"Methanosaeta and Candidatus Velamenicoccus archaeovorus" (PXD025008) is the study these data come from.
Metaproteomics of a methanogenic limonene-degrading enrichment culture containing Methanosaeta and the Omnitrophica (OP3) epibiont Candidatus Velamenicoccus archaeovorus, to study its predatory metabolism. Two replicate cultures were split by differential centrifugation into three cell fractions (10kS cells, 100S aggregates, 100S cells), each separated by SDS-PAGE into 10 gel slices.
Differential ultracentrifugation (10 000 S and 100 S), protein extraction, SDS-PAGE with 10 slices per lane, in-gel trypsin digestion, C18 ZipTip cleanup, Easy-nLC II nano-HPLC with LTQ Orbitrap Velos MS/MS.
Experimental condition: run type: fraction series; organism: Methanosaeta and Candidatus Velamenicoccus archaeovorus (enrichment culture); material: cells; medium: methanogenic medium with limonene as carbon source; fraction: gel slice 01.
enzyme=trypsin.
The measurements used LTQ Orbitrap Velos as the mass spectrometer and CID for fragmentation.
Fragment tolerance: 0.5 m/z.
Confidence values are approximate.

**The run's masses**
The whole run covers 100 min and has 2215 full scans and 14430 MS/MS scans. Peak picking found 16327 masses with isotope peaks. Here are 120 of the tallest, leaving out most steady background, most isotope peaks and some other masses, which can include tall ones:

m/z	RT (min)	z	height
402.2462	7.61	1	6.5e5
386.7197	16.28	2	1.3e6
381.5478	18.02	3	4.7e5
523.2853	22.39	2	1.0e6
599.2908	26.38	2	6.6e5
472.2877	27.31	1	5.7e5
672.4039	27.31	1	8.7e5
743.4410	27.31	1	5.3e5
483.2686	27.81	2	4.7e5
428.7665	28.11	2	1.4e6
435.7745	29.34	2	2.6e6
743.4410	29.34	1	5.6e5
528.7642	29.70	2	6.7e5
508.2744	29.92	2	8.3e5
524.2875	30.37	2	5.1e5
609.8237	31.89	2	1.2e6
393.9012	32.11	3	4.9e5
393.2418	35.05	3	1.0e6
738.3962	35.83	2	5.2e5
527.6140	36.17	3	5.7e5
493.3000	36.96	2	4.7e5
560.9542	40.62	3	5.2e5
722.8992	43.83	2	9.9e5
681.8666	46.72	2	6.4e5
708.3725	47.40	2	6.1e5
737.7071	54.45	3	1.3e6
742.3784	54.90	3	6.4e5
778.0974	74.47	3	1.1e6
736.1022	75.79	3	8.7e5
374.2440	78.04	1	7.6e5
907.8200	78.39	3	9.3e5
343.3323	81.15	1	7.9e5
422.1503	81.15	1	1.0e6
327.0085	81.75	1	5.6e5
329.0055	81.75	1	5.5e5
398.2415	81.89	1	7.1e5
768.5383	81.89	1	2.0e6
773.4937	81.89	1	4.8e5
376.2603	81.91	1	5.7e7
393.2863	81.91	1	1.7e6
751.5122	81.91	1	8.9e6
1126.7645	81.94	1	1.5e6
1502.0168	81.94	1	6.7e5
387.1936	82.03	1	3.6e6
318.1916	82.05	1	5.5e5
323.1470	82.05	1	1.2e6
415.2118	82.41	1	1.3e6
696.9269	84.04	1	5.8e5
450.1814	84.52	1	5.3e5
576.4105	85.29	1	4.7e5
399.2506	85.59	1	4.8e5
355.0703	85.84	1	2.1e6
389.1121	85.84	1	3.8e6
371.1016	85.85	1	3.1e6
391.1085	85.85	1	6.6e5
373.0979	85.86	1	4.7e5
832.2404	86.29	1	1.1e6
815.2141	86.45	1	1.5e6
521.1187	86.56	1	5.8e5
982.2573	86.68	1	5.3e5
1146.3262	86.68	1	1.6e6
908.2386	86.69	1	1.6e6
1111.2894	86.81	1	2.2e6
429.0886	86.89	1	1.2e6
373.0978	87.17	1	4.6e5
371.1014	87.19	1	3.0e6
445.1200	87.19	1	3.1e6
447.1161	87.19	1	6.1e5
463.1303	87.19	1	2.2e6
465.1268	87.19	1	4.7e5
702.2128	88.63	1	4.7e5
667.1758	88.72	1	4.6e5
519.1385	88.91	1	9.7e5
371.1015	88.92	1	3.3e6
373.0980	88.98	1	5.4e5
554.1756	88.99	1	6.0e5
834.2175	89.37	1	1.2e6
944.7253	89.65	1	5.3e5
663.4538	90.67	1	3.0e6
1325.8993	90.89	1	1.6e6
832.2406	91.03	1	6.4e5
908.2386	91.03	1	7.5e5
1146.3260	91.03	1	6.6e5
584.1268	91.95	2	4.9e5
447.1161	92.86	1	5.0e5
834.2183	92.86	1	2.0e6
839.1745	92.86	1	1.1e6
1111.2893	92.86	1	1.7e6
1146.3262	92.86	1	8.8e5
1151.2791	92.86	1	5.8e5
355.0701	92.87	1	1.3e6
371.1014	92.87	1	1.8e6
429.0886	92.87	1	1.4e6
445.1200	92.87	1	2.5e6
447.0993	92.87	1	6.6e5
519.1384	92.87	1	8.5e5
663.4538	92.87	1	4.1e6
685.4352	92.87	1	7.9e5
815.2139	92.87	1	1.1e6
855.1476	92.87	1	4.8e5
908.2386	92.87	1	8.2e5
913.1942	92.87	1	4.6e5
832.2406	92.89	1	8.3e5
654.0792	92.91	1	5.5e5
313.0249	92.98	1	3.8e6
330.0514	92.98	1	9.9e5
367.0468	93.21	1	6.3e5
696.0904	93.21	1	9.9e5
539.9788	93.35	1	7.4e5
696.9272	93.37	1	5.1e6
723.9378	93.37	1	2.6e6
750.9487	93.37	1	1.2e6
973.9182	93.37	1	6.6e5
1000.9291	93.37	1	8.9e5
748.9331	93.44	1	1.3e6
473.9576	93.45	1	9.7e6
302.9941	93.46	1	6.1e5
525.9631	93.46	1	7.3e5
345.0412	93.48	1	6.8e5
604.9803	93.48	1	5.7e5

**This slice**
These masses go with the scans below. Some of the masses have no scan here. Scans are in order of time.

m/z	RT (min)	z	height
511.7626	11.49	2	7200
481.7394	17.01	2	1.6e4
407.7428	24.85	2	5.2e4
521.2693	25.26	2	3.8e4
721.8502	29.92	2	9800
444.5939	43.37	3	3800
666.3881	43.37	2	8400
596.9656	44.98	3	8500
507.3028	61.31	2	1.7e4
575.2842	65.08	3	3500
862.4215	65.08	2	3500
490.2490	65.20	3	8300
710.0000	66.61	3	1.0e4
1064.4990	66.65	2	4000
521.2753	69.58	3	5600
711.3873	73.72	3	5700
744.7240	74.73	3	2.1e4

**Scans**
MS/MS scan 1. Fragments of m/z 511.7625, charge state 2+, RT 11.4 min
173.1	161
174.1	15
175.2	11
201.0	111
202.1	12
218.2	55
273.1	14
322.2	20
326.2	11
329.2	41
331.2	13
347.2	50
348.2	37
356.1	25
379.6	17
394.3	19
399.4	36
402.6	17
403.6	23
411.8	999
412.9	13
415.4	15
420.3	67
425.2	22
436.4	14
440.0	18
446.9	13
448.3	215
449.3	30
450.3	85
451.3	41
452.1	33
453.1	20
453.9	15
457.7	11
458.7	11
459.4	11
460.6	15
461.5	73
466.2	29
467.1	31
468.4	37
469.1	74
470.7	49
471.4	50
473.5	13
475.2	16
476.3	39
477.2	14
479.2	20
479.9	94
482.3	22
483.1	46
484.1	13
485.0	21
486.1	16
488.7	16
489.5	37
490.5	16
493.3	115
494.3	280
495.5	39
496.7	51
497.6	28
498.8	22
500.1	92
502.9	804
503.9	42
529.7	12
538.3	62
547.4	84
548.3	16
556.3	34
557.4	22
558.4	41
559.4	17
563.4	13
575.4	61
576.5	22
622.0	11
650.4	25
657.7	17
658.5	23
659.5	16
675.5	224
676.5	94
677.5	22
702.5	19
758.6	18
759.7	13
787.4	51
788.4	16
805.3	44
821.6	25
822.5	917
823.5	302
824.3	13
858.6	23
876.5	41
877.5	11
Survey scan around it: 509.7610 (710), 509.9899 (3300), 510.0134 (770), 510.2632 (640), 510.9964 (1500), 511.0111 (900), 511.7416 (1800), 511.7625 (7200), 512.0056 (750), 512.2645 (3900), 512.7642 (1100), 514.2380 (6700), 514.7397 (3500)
Identified fragments: y2 218.2, y3 347.2, y4 448.3, y5 547.4, y6 675.5, y7 822.5, y7^2 411.8, b2 201.0, b4 476.3, b5 575.4, b8 876.5, b5-NH3 558.4, b7-H2O 787.4, b8-H2O 858.6, a2 173.1, precursor-H2O^2 502.9, y4 isotope 449.3, b4 isotope 477.2, y5 isotope 548.3, b5-NH3 isotope 559.4, b5 isotope 576.5, y7 isotope 823.5, b8 isotope 877.5
Possible identities:
1. TVM(+15.99)QVTEAK	0.99

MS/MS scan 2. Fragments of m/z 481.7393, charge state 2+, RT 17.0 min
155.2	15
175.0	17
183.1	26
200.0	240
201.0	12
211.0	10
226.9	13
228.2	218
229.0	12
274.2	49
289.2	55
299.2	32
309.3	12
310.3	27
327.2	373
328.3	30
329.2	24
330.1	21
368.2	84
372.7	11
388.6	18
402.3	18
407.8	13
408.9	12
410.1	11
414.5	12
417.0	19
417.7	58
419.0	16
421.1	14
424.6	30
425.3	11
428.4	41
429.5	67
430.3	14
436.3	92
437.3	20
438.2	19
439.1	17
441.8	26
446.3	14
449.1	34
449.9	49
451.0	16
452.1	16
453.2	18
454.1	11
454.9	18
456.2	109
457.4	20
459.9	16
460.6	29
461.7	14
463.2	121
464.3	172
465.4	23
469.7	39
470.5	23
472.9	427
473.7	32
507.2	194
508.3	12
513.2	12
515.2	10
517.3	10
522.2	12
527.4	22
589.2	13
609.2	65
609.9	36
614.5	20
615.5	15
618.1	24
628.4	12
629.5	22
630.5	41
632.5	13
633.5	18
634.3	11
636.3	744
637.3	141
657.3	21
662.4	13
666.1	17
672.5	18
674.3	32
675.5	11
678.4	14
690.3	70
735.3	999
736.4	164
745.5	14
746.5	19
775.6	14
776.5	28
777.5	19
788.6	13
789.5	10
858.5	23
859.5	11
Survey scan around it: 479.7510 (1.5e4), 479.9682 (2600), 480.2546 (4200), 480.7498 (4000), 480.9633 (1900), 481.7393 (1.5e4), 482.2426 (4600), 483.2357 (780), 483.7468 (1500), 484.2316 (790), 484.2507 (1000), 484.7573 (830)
Identified fragments: y3 289.2, y4 436.3, y5 507.2, y6 636.3, y7 735.3, y7^2 368.2, b2 228.2, b3 327.2, b4 456.2, b5 527.4, b6 674.3, b3-NH3 310.3, b6-NH3 657.3, a2 200.0, a3 299.2, precursor-H2O^2 472.9, y4 isotope 437.3, b4 isotope 457.4, y5 isotope 508.3, y6 isotope 637.3, b6 isotope 675.5, y7 isotope 736.4
Possible identities:
1. NLVEAM(+15.99)GGR	0.99

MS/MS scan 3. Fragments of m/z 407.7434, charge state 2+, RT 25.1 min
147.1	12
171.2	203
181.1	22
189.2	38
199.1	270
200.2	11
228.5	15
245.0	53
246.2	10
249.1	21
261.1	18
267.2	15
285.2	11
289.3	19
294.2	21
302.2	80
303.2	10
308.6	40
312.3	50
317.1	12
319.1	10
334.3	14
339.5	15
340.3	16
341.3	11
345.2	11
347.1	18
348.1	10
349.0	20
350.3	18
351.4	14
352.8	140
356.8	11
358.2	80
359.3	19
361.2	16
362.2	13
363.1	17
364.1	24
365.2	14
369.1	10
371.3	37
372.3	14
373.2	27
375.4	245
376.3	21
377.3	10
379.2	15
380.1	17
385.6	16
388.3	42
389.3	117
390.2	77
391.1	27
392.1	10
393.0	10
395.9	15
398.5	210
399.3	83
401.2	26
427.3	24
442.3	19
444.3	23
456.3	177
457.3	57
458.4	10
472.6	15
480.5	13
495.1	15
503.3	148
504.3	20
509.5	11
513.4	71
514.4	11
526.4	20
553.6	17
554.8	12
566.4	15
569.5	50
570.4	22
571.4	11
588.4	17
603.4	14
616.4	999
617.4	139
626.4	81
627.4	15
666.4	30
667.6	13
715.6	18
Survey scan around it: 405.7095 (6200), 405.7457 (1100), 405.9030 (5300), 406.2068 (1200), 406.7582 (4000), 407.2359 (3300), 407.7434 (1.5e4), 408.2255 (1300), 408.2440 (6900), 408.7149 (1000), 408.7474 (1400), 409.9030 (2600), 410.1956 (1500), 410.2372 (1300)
Identified fragments: y3 388.3, y4 503.3, y5 616.4, y6^2 358.2, b2 199.1, b3 312.3, b4 427.3, b5 526.4, y3-NH3 371.3, b2-H2O 181.1, b3-H2O 294.2, a2 171.2, y4 isotope 504.3, y5 isotope 617.4
Possible identities:
1. VVLDVNR	0.98

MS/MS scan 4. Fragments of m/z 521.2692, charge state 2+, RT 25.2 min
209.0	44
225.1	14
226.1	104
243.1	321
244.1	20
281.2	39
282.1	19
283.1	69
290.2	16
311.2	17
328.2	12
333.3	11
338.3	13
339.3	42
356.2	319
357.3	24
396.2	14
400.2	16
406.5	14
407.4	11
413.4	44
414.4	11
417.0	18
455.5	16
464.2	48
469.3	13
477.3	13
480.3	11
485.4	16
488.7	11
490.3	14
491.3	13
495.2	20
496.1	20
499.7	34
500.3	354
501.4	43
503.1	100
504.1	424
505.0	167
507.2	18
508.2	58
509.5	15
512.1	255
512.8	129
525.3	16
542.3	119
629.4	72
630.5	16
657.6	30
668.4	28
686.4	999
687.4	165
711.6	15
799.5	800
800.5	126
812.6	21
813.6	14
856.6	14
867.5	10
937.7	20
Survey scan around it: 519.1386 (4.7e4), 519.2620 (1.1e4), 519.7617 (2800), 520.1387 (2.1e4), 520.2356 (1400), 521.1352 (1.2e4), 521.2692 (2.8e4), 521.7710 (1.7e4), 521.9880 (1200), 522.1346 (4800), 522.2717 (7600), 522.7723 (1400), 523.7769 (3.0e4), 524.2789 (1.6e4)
Identified fragments: y4 500.3, y5 629.4, y6 686.4, y7 799.5, b2 243.1, b3 356.2, b4 413.4, b5 542.3, y6-H2O 668.4, b2-NH3 226.1, b3-NH3 339.3, precursor-H2O^2 512.1, b3 isotope 357.3, b4 isotope 414.4, y4 isotope 501.4, y5 isotope 630.5, y6 isotope 687.4, y7 isotope 800.5
Possible identities:
1. NQIGEPLDR	0.99

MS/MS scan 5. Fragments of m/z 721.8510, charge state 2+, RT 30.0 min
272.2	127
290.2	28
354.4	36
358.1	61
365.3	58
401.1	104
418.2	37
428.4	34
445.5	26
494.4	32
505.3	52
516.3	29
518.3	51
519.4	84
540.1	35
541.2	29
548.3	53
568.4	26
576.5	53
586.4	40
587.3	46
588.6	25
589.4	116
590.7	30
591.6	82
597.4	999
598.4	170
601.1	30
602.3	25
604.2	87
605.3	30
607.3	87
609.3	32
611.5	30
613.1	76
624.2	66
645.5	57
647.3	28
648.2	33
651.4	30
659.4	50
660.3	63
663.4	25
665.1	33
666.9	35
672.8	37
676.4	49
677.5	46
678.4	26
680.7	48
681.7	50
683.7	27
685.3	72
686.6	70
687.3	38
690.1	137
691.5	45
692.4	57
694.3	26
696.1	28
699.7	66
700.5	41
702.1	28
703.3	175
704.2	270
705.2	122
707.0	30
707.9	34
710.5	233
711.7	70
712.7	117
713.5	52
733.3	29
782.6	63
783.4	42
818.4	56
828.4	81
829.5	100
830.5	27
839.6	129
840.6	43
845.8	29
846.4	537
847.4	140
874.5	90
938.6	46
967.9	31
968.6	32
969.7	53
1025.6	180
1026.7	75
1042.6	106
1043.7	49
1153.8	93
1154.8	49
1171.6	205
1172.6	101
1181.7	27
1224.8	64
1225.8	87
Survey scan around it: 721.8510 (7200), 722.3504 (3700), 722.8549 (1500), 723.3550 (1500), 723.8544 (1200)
Identified fragments: y5 597.4, y6 710.5, y7 839.6, y8 968.6, y9 1025.6, y10 1153.8, y11 1224.8, b3 290.2, b4 418.2, b6 604.2, b7 733.3, b8 846.4, b10 1042.6, b11 1171.6, y6-H2O 692.4, b6-H2O 586.4, b6-NH3 587.3, b8-H2O 828.4, b8-NH3 829.5, y2 or b3-H2O 272.2, y3 or b4-NH3 401.1, precursor-H2O^2 712.7, y5 isotope 598.4, b6 isotope 605.3, y6 isotope 711.7, b8-NH3 isotope 830.5, y7 isotope 840.6, b8 isotope 847.4, y9 isotope 1026.7, b10 isotope 1043.7, y10 isotope 1154.8, b11 isotope 1172.6
Possible identities:
1. AM(+15.99)AQGEELPVEPR	0.99

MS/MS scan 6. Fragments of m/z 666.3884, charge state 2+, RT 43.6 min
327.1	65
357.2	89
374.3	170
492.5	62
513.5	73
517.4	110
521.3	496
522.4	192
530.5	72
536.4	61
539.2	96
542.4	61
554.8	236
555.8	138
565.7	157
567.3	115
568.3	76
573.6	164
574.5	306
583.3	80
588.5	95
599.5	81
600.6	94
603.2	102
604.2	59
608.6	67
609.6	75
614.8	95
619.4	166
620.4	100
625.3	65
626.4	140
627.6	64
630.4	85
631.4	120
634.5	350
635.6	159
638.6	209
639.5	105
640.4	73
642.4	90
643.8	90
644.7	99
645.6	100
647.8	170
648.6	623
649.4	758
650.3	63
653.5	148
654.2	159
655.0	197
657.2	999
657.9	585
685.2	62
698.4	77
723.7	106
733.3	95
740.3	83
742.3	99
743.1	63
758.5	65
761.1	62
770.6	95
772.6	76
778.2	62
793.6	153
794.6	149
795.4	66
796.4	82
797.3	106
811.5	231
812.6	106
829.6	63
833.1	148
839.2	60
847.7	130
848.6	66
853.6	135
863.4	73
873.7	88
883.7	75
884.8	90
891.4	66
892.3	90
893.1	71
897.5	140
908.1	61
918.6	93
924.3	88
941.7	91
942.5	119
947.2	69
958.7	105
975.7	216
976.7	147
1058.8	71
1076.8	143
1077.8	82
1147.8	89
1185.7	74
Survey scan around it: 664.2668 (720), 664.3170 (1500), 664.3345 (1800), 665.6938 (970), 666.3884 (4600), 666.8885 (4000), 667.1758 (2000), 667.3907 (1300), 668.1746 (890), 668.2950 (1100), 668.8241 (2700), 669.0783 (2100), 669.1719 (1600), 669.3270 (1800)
Identified fragments: y3 374.3, y4 521.3, y5 634.5, y6 733.3, y7 847.7, y8 918.6, y9 975.7, y10 1076.8, y10^2 539.2, y11 1147.8, y11^2 574.5, b4 357.2, b7 599.5, b8 698.4, b9 811.5, b10 958.7, b12 1185.7, y7-H2O 829.6, y10-H2O 1058.8, b9-H2O 793.6, b10-NH3 941.7, precursor-H2O^2 657.2, y4 isotope 522.4, y5 isotope 635.6, b9 isotope 812.6, y7 isotope 848.6, y9 isotope 976.7, y10 isotope 1077.8
Possible identities:
1. IAATGANVLFVQK	0.99

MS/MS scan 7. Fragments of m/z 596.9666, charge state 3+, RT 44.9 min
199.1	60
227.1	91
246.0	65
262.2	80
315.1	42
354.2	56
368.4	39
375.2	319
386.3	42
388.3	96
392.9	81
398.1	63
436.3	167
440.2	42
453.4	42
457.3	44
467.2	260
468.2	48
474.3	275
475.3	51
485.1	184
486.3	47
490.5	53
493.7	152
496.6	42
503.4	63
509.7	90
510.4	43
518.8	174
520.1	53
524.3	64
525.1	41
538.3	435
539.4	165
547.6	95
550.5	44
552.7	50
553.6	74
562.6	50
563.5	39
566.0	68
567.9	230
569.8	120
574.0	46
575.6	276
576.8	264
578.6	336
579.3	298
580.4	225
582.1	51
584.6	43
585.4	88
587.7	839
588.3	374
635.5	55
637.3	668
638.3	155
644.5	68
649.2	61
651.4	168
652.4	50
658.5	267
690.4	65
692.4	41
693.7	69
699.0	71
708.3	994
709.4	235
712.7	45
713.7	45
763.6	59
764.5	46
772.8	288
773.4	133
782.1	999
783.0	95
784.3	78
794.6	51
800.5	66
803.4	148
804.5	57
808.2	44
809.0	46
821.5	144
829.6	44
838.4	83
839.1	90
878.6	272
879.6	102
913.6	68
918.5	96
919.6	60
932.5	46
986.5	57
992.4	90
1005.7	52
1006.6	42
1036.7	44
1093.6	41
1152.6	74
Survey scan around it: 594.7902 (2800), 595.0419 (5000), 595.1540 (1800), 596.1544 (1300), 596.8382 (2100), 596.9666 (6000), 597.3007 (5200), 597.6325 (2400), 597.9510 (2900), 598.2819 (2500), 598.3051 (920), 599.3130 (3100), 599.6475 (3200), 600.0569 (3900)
Identified fragments: y2 246.0, y3 375.2, y4 474.3, y5 637.3, y6 784.3, y6^2 392.9, y7^2 436.3, y8 986.5, y8^2 493.7, y13^2 782.1, y14^2 838.4, b2 227.1, b6 690.4, b7 803.4, b8 918.5, b9 1005.7, b9^2 503.4, b10 1152.6, b11^2 658.5, b12^2 708.3, b10-H2O^2 567.9, a2 199.1, b13^2 or y13-H2O^2 772.8, y4 isotope 475.3, y5 isotope 638.3, b7 isotope 804.5, b8 isotope 919.6, b9 isotope 1006.6
Possible identities:
1. LLGKDYIDSM(+15.99)YVEAR	0.99

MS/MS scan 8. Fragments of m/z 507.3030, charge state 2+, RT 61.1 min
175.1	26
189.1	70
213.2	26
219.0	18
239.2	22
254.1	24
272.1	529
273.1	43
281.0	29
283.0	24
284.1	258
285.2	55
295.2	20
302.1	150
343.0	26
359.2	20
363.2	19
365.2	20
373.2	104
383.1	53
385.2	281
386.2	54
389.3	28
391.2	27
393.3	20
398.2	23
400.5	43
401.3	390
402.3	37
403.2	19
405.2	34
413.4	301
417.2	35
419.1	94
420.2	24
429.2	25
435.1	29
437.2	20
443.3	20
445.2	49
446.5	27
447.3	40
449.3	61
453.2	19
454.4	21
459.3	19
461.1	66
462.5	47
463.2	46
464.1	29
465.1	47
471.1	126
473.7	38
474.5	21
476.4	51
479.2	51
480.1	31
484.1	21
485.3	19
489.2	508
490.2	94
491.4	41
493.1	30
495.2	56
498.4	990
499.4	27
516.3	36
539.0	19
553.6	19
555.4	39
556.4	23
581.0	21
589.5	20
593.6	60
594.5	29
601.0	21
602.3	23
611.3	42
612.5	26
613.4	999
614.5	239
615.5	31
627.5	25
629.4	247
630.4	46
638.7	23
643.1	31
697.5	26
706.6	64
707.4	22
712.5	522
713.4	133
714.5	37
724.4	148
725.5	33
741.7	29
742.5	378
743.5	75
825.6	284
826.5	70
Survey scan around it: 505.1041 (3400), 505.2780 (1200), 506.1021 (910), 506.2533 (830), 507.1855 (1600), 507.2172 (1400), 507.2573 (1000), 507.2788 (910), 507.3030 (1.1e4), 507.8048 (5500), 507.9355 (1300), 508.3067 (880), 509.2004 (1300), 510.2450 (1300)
Identified fragments: y1 175.1, y2 272.1, y3 385.2, y5 613.4, y6 712.5, y7 825.6, y7^2 413.4, b2 189.1, b3 302.1, b4 401.3, b5 516.3, b6 629.4, b7 742.5, y2-H2O 254.1, b3-H2O 284.1, b6-H2O 611.3, b7-H2O 724.4, a4 373.2, y3 isotope 386.2, b4 isotope 402.3, y5 isotope 614.5, b6 isotope 630.4, y6 isotope 713.4, b7-H2O isotope 725.5, b7 isotope 743.5, y7 isotope 826.5
Possible identities:
1. STLVDLIPR	0.99

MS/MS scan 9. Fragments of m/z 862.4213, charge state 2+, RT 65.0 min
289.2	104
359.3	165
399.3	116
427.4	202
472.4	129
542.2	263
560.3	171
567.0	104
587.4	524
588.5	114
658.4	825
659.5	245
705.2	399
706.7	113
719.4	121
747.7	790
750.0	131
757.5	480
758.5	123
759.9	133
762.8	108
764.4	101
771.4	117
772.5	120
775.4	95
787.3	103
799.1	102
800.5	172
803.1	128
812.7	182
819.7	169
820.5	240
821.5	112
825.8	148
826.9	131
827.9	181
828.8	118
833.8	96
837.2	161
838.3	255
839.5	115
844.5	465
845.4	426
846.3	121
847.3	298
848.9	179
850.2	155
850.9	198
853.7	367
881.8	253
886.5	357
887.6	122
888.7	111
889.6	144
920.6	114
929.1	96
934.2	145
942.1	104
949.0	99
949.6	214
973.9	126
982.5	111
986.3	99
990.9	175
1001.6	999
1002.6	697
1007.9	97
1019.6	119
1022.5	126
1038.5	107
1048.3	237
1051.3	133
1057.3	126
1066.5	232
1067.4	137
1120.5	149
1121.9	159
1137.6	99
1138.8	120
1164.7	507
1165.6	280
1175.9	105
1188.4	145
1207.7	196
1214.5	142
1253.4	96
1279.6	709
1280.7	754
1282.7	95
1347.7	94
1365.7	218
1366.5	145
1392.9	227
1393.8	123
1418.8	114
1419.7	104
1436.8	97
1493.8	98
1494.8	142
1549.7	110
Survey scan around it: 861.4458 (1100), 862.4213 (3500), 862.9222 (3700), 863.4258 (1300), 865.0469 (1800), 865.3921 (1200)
Identified fragments: y3 359.3, y4 472.4, y5 587.4, y6 658.4, y7 757.5, y8 886.5, y9 1001.6, y10 1164.7, y11 1279.6, y12 1392.9, y13 1493.8, y13^2 747.7, b5 560.3, b7 838.3, b9 1066.5, b10 1137.6, b12 1365.7, b13 1436.8, b14 1549.7, b7-H2O 820.5, precursor-H2O^2 853.7, y5 isotope 588.5, y6 isotope 659.5, y7 isotope 758.5, b7-H2O isotope 821.5, b7 isotope 839.5, y8 isotope 887.6, y9 isotope 1002.6, b9 isotope 1067.4, y10 isotope 1165.6, y12 isotope 1393.8
Possible identities:
1. TETIDYDEVADLALR	0.99

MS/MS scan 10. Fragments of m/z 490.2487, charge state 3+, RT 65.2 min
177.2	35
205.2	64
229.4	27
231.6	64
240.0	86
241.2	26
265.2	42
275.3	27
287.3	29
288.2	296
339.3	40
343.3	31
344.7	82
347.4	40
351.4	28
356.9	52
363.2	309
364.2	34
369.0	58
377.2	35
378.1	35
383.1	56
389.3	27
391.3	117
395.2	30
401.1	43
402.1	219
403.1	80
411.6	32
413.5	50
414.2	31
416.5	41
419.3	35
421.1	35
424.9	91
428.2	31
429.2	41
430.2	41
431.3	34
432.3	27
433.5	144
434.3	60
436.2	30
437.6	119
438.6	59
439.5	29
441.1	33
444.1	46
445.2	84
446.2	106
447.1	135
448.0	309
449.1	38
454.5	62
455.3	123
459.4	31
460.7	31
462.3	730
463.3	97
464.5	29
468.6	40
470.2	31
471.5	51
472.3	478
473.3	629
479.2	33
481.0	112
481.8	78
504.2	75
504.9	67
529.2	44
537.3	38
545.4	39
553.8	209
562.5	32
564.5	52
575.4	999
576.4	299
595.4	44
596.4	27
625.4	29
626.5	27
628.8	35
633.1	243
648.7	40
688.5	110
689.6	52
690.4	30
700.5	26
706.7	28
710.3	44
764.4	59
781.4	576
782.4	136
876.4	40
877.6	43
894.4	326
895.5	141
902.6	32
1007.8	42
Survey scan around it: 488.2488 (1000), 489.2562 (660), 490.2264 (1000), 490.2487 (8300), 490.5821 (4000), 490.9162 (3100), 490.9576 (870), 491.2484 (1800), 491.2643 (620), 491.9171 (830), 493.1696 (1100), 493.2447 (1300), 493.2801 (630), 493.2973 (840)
Identified fragments: y3 363.2, y4 462.3, y5 575.4, y5^2 288.2, y6 688.5, y6^2 344.7, y11^2 633.1, b2 205.2, b5 595.4, b6 710.3, b7 781.4, b7^2 391.3, b8 894.4, b8^2 448.0, b10^2 553.8, y4-NH3 445.2, y3 isotope 364.2, y4 isotope 463.3, y5 isotope 576.4, y6 isotope 689.6, b7 isotope 782.4, b8 isotope 895.5
Possible identities:
1. GFNFEDAILVSEK	0.99

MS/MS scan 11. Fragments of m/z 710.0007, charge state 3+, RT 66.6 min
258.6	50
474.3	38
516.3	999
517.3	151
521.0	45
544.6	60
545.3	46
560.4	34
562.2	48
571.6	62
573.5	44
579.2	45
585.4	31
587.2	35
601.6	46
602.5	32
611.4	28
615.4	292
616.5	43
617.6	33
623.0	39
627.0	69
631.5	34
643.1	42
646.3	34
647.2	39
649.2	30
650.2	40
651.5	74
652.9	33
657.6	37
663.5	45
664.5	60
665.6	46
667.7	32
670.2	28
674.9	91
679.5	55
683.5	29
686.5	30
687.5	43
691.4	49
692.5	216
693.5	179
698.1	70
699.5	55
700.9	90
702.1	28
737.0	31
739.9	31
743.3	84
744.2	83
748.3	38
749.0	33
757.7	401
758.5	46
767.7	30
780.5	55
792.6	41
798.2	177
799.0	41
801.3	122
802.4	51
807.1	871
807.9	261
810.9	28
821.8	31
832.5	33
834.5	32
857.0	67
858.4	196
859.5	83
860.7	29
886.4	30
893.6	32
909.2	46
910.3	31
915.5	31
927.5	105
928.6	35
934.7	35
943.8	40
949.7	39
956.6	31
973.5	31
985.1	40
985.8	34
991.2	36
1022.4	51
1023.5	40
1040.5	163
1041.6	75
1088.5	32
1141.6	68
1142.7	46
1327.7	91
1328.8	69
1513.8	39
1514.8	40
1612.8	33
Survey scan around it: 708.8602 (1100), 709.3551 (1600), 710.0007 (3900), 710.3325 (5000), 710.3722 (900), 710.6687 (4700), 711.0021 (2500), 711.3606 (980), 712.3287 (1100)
Identified fragments: y4 516.3, y5 615.4, y6 801.3, y7 858.4, y9 1088.5, y11^2 674.9, b6 679.5, b7 780.5, b8 927.5, b9 1040.5, b10 1141.6, b12 1327.7, b13 1513.8, b13^2 757.7, b14 1612.8, b14^2 807.1, b14-H2O^2 798.2, y4 isotope 517.3, y5 isotope 616.5, y6 isotope 802.4, y7 isotope 859.5, b8 isotope 928.6, b9 isotope 1041.6, b10 isotope 1142.7, b12 isotope 1328.8, b13 isotope 1514.8
Possible identities:
1. FATTEETFITEGWVPEDR	0.99

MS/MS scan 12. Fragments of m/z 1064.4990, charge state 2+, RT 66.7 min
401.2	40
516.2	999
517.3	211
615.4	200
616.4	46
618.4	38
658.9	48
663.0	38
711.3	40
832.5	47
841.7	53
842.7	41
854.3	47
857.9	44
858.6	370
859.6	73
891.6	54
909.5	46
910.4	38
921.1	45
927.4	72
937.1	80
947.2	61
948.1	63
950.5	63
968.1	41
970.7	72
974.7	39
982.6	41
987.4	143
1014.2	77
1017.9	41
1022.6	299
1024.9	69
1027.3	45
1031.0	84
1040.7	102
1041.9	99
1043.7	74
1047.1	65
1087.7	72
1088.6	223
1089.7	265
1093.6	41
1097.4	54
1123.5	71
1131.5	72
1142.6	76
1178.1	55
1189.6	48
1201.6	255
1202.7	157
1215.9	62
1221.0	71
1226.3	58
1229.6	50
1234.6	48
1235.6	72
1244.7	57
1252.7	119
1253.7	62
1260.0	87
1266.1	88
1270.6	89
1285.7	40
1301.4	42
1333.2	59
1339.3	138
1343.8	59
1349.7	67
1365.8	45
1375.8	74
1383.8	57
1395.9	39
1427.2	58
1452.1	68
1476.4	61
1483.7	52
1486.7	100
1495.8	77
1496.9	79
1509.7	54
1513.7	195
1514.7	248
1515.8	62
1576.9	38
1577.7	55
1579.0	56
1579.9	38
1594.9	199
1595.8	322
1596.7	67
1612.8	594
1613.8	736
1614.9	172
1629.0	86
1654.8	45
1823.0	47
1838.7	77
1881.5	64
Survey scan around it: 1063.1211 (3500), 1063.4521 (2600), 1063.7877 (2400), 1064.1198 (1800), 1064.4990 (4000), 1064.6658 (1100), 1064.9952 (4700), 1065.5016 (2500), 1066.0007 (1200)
The same neutral mass as scan 11, at another charge and at about the same time. Recurring here: that scan's b8, b9, b13, b14, y4, y5, y7 and y9.
Identified fragments: y4 516.2, y5 615.4, y7 858.6, y8 987.4, y9 1088.6, y10 1201.6, b8 927.4, b9 1040.7, b11 1270.6, b13 1513.7, b14 1612.8, b16 1838.7, y3-H2O 401.2, b8-H2O 909.5, b9-H2O 1022.6, b10-H2O 1123.5, b11-H2O 1252.7, b13-H2O 1495.8, b14-H2O 1594.9, y4 isotope 517.3, y5 isotope 616.4, y7 isotope 859.6, y10 isotope 1202.7, b11-H2O isotope 1253.7, b14 isotope 1613.8
Possible identities:
1. FATTEETFITEGWVPEDR	0.99

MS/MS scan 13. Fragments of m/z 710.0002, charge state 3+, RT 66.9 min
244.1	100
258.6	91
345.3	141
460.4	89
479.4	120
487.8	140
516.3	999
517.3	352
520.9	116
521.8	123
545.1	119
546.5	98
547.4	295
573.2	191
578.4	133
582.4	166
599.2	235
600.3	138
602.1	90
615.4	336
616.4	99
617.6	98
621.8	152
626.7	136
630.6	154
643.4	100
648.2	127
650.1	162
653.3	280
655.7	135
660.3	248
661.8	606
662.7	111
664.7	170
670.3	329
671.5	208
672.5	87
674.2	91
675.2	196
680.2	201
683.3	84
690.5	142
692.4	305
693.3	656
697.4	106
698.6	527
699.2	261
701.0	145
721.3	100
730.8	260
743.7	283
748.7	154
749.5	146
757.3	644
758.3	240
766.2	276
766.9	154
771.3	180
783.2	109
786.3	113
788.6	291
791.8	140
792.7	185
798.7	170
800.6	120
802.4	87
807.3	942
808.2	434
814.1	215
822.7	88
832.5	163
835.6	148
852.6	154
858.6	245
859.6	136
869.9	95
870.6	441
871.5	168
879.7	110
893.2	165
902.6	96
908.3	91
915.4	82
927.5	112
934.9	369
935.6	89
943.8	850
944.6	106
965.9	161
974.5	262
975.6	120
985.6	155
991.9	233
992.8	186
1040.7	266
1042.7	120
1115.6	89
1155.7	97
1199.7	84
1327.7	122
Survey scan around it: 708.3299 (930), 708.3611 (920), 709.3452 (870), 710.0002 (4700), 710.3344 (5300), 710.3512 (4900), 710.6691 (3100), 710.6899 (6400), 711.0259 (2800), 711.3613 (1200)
Same precursor as scan 11 and at about the same time. Recurring here: that scan's b9, b12, b13^2, b14^2, y4, y5, y7 and y11^2.
Identified fragments: y4 516.3, y5 615.4, y7 858.6, y9^2 545.1, y11^2 675.2, b8 927.5, b9 1040.7, b9^2 520.9, b12 1327.7, b12^2 664.7, b13^2 757.3, b14^2 807.3, y4 isotope 517.3, y5 isotope 616.4, y7 isotope 859.6
Possible identities:
1. FATTEETFITEGWVPEDR	0.90

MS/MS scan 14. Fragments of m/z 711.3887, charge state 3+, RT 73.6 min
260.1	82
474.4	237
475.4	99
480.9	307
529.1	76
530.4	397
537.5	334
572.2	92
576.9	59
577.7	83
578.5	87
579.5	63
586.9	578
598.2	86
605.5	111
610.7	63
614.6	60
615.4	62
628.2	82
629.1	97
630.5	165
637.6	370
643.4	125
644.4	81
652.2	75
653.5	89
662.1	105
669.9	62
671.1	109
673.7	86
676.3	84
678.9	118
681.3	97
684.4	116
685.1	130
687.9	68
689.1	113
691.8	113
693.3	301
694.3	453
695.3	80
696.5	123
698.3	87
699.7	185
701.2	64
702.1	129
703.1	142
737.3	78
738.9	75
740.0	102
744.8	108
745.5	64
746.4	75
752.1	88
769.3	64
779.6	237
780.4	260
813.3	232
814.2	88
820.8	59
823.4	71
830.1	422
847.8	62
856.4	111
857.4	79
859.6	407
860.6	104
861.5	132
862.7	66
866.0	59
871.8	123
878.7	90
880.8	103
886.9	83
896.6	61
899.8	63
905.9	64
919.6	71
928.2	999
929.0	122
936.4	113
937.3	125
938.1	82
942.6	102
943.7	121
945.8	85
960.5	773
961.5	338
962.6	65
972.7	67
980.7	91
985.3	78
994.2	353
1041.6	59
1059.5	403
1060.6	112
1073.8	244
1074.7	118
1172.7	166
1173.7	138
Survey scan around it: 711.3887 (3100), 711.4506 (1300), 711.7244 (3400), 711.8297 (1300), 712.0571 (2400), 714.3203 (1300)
Identified fragments: y4 474.4, y6 630.5, y7 745.5, y8 859.6, y10 1073.8, y10^2 537.5, b7 746.4, b8 861.5, b10 1059.5, b10^2 530.4, b12^2 637.6, b14^2 752.1, b15^2 780.4, b17^2 880.8, b10-H2O 1041.6, y9^2 or b9^2 480.9, y11^2 or b11^2 586.9, b13^2 or y13^2 694.3, y9-H2O or b9-H2O 942.6, b9 or y9 960.5, y11 or b11 1172.7, y4 isotope 475.4, y8 isotope 860.6, b8 isotope 862.7, b10 isotope 1060.6, y10 isotope 1074.7
Possible identities:
1. M(+15.99)LVDTIGDVVITNDGVTILK	0.80
2. M(+15.99)LVDTLGDVVITNDGVTILK	0.20
The sequence fits with Ile and with Leu.

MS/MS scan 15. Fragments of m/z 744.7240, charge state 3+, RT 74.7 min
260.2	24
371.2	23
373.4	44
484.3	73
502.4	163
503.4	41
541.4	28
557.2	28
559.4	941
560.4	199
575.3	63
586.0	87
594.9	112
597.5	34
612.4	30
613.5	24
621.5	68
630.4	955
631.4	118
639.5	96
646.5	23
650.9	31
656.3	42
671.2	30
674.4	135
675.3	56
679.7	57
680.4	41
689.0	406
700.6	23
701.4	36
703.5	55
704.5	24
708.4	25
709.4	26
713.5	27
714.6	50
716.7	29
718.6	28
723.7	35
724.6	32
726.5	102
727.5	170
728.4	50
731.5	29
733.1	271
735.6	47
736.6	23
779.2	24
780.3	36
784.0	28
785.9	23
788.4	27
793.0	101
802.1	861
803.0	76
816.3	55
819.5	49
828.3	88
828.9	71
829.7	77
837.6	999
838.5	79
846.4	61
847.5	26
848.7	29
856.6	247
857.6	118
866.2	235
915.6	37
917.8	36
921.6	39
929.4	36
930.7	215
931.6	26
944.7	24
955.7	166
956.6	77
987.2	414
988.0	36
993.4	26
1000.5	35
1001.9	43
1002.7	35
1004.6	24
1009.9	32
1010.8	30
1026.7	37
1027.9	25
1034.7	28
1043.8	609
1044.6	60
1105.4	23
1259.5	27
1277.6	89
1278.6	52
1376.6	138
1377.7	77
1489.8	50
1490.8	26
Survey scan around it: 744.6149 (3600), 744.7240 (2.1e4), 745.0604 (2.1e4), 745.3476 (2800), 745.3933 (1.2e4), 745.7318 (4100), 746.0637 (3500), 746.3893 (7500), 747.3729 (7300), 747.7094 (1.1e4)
Identified fragments: y2 260.2, y3 373.4, y4 502.4, y5 559.4, y6 630.4, y8 856.6, y9 955.7, y10 1026.7, y17^2 829.7, y19^2 944.7, b5 575.3, b6 674.4, b7 731.5, b8 846.4, b10 1004.6, b13 1277.6, b13^2 639.5, b14 1376.6, b14^2 689.0, b15 1489.8, b16^2 802.1, b17^2 837.6, b18^2 866.2, b19^2 930.7, b20^2 987.2, b21^2 1043.8, y5-H2O 541.4, y6-H2O 612.4, y7-NH3 726.5, b5-H2O 557.2, b8-H2O 828.3, b12-H2O^2 594.9, b16-H2O^2 793.0, y4 isotope 503.4, y5 isotope 560.4, y6 isotope 631.4, b6 isotope 675.3, b8 isotope 847.5, y8 isotope 857.6, y9 isotope 956.6, y10 isotope 1027.9, b13 isotope 1278.6, b14 isotope 1377.7, b15 isotope 1490.8
Possible identities:
1. TQDTEVGDGTTTAVILAGELLK	0.99

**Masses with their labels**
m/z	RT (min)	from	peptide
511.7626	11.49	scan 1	TVM(+15.99)QVTEAK
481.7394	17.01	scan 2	NLVEAM(+15.99)GGR
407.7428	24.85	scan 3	VVLDVNR
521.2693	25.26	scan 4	NQIGEPLDR
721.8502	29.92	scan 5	AM(+15.99)AQGEELPVEPR
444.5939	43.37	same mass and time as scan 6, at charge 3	IAATGANVLFVQK
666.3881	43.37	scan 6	IAATGANVLFVQK
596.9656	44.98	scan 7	LLGKDYIDSM(+15.99)YVEAR
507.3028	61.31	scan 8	STLVDLIPR
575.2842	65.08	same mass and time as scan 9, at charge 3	TETIDYDEVADLALR
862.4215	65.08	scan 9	TETIDYDEVADLALR
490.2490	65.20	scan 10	GFNFEDAILVSEK
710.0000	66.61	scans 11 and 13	FATTEETFITEGWVPEDR
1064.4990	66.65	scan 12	FATTEETFITEGWVPEDR
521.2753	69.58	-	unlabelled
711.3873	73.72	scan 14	M(+15.99)LVDTIGDVVITNDGVTILK (I or L uncertain)
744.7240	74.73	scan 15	TQDTEVGDGTTTAVILAGELLK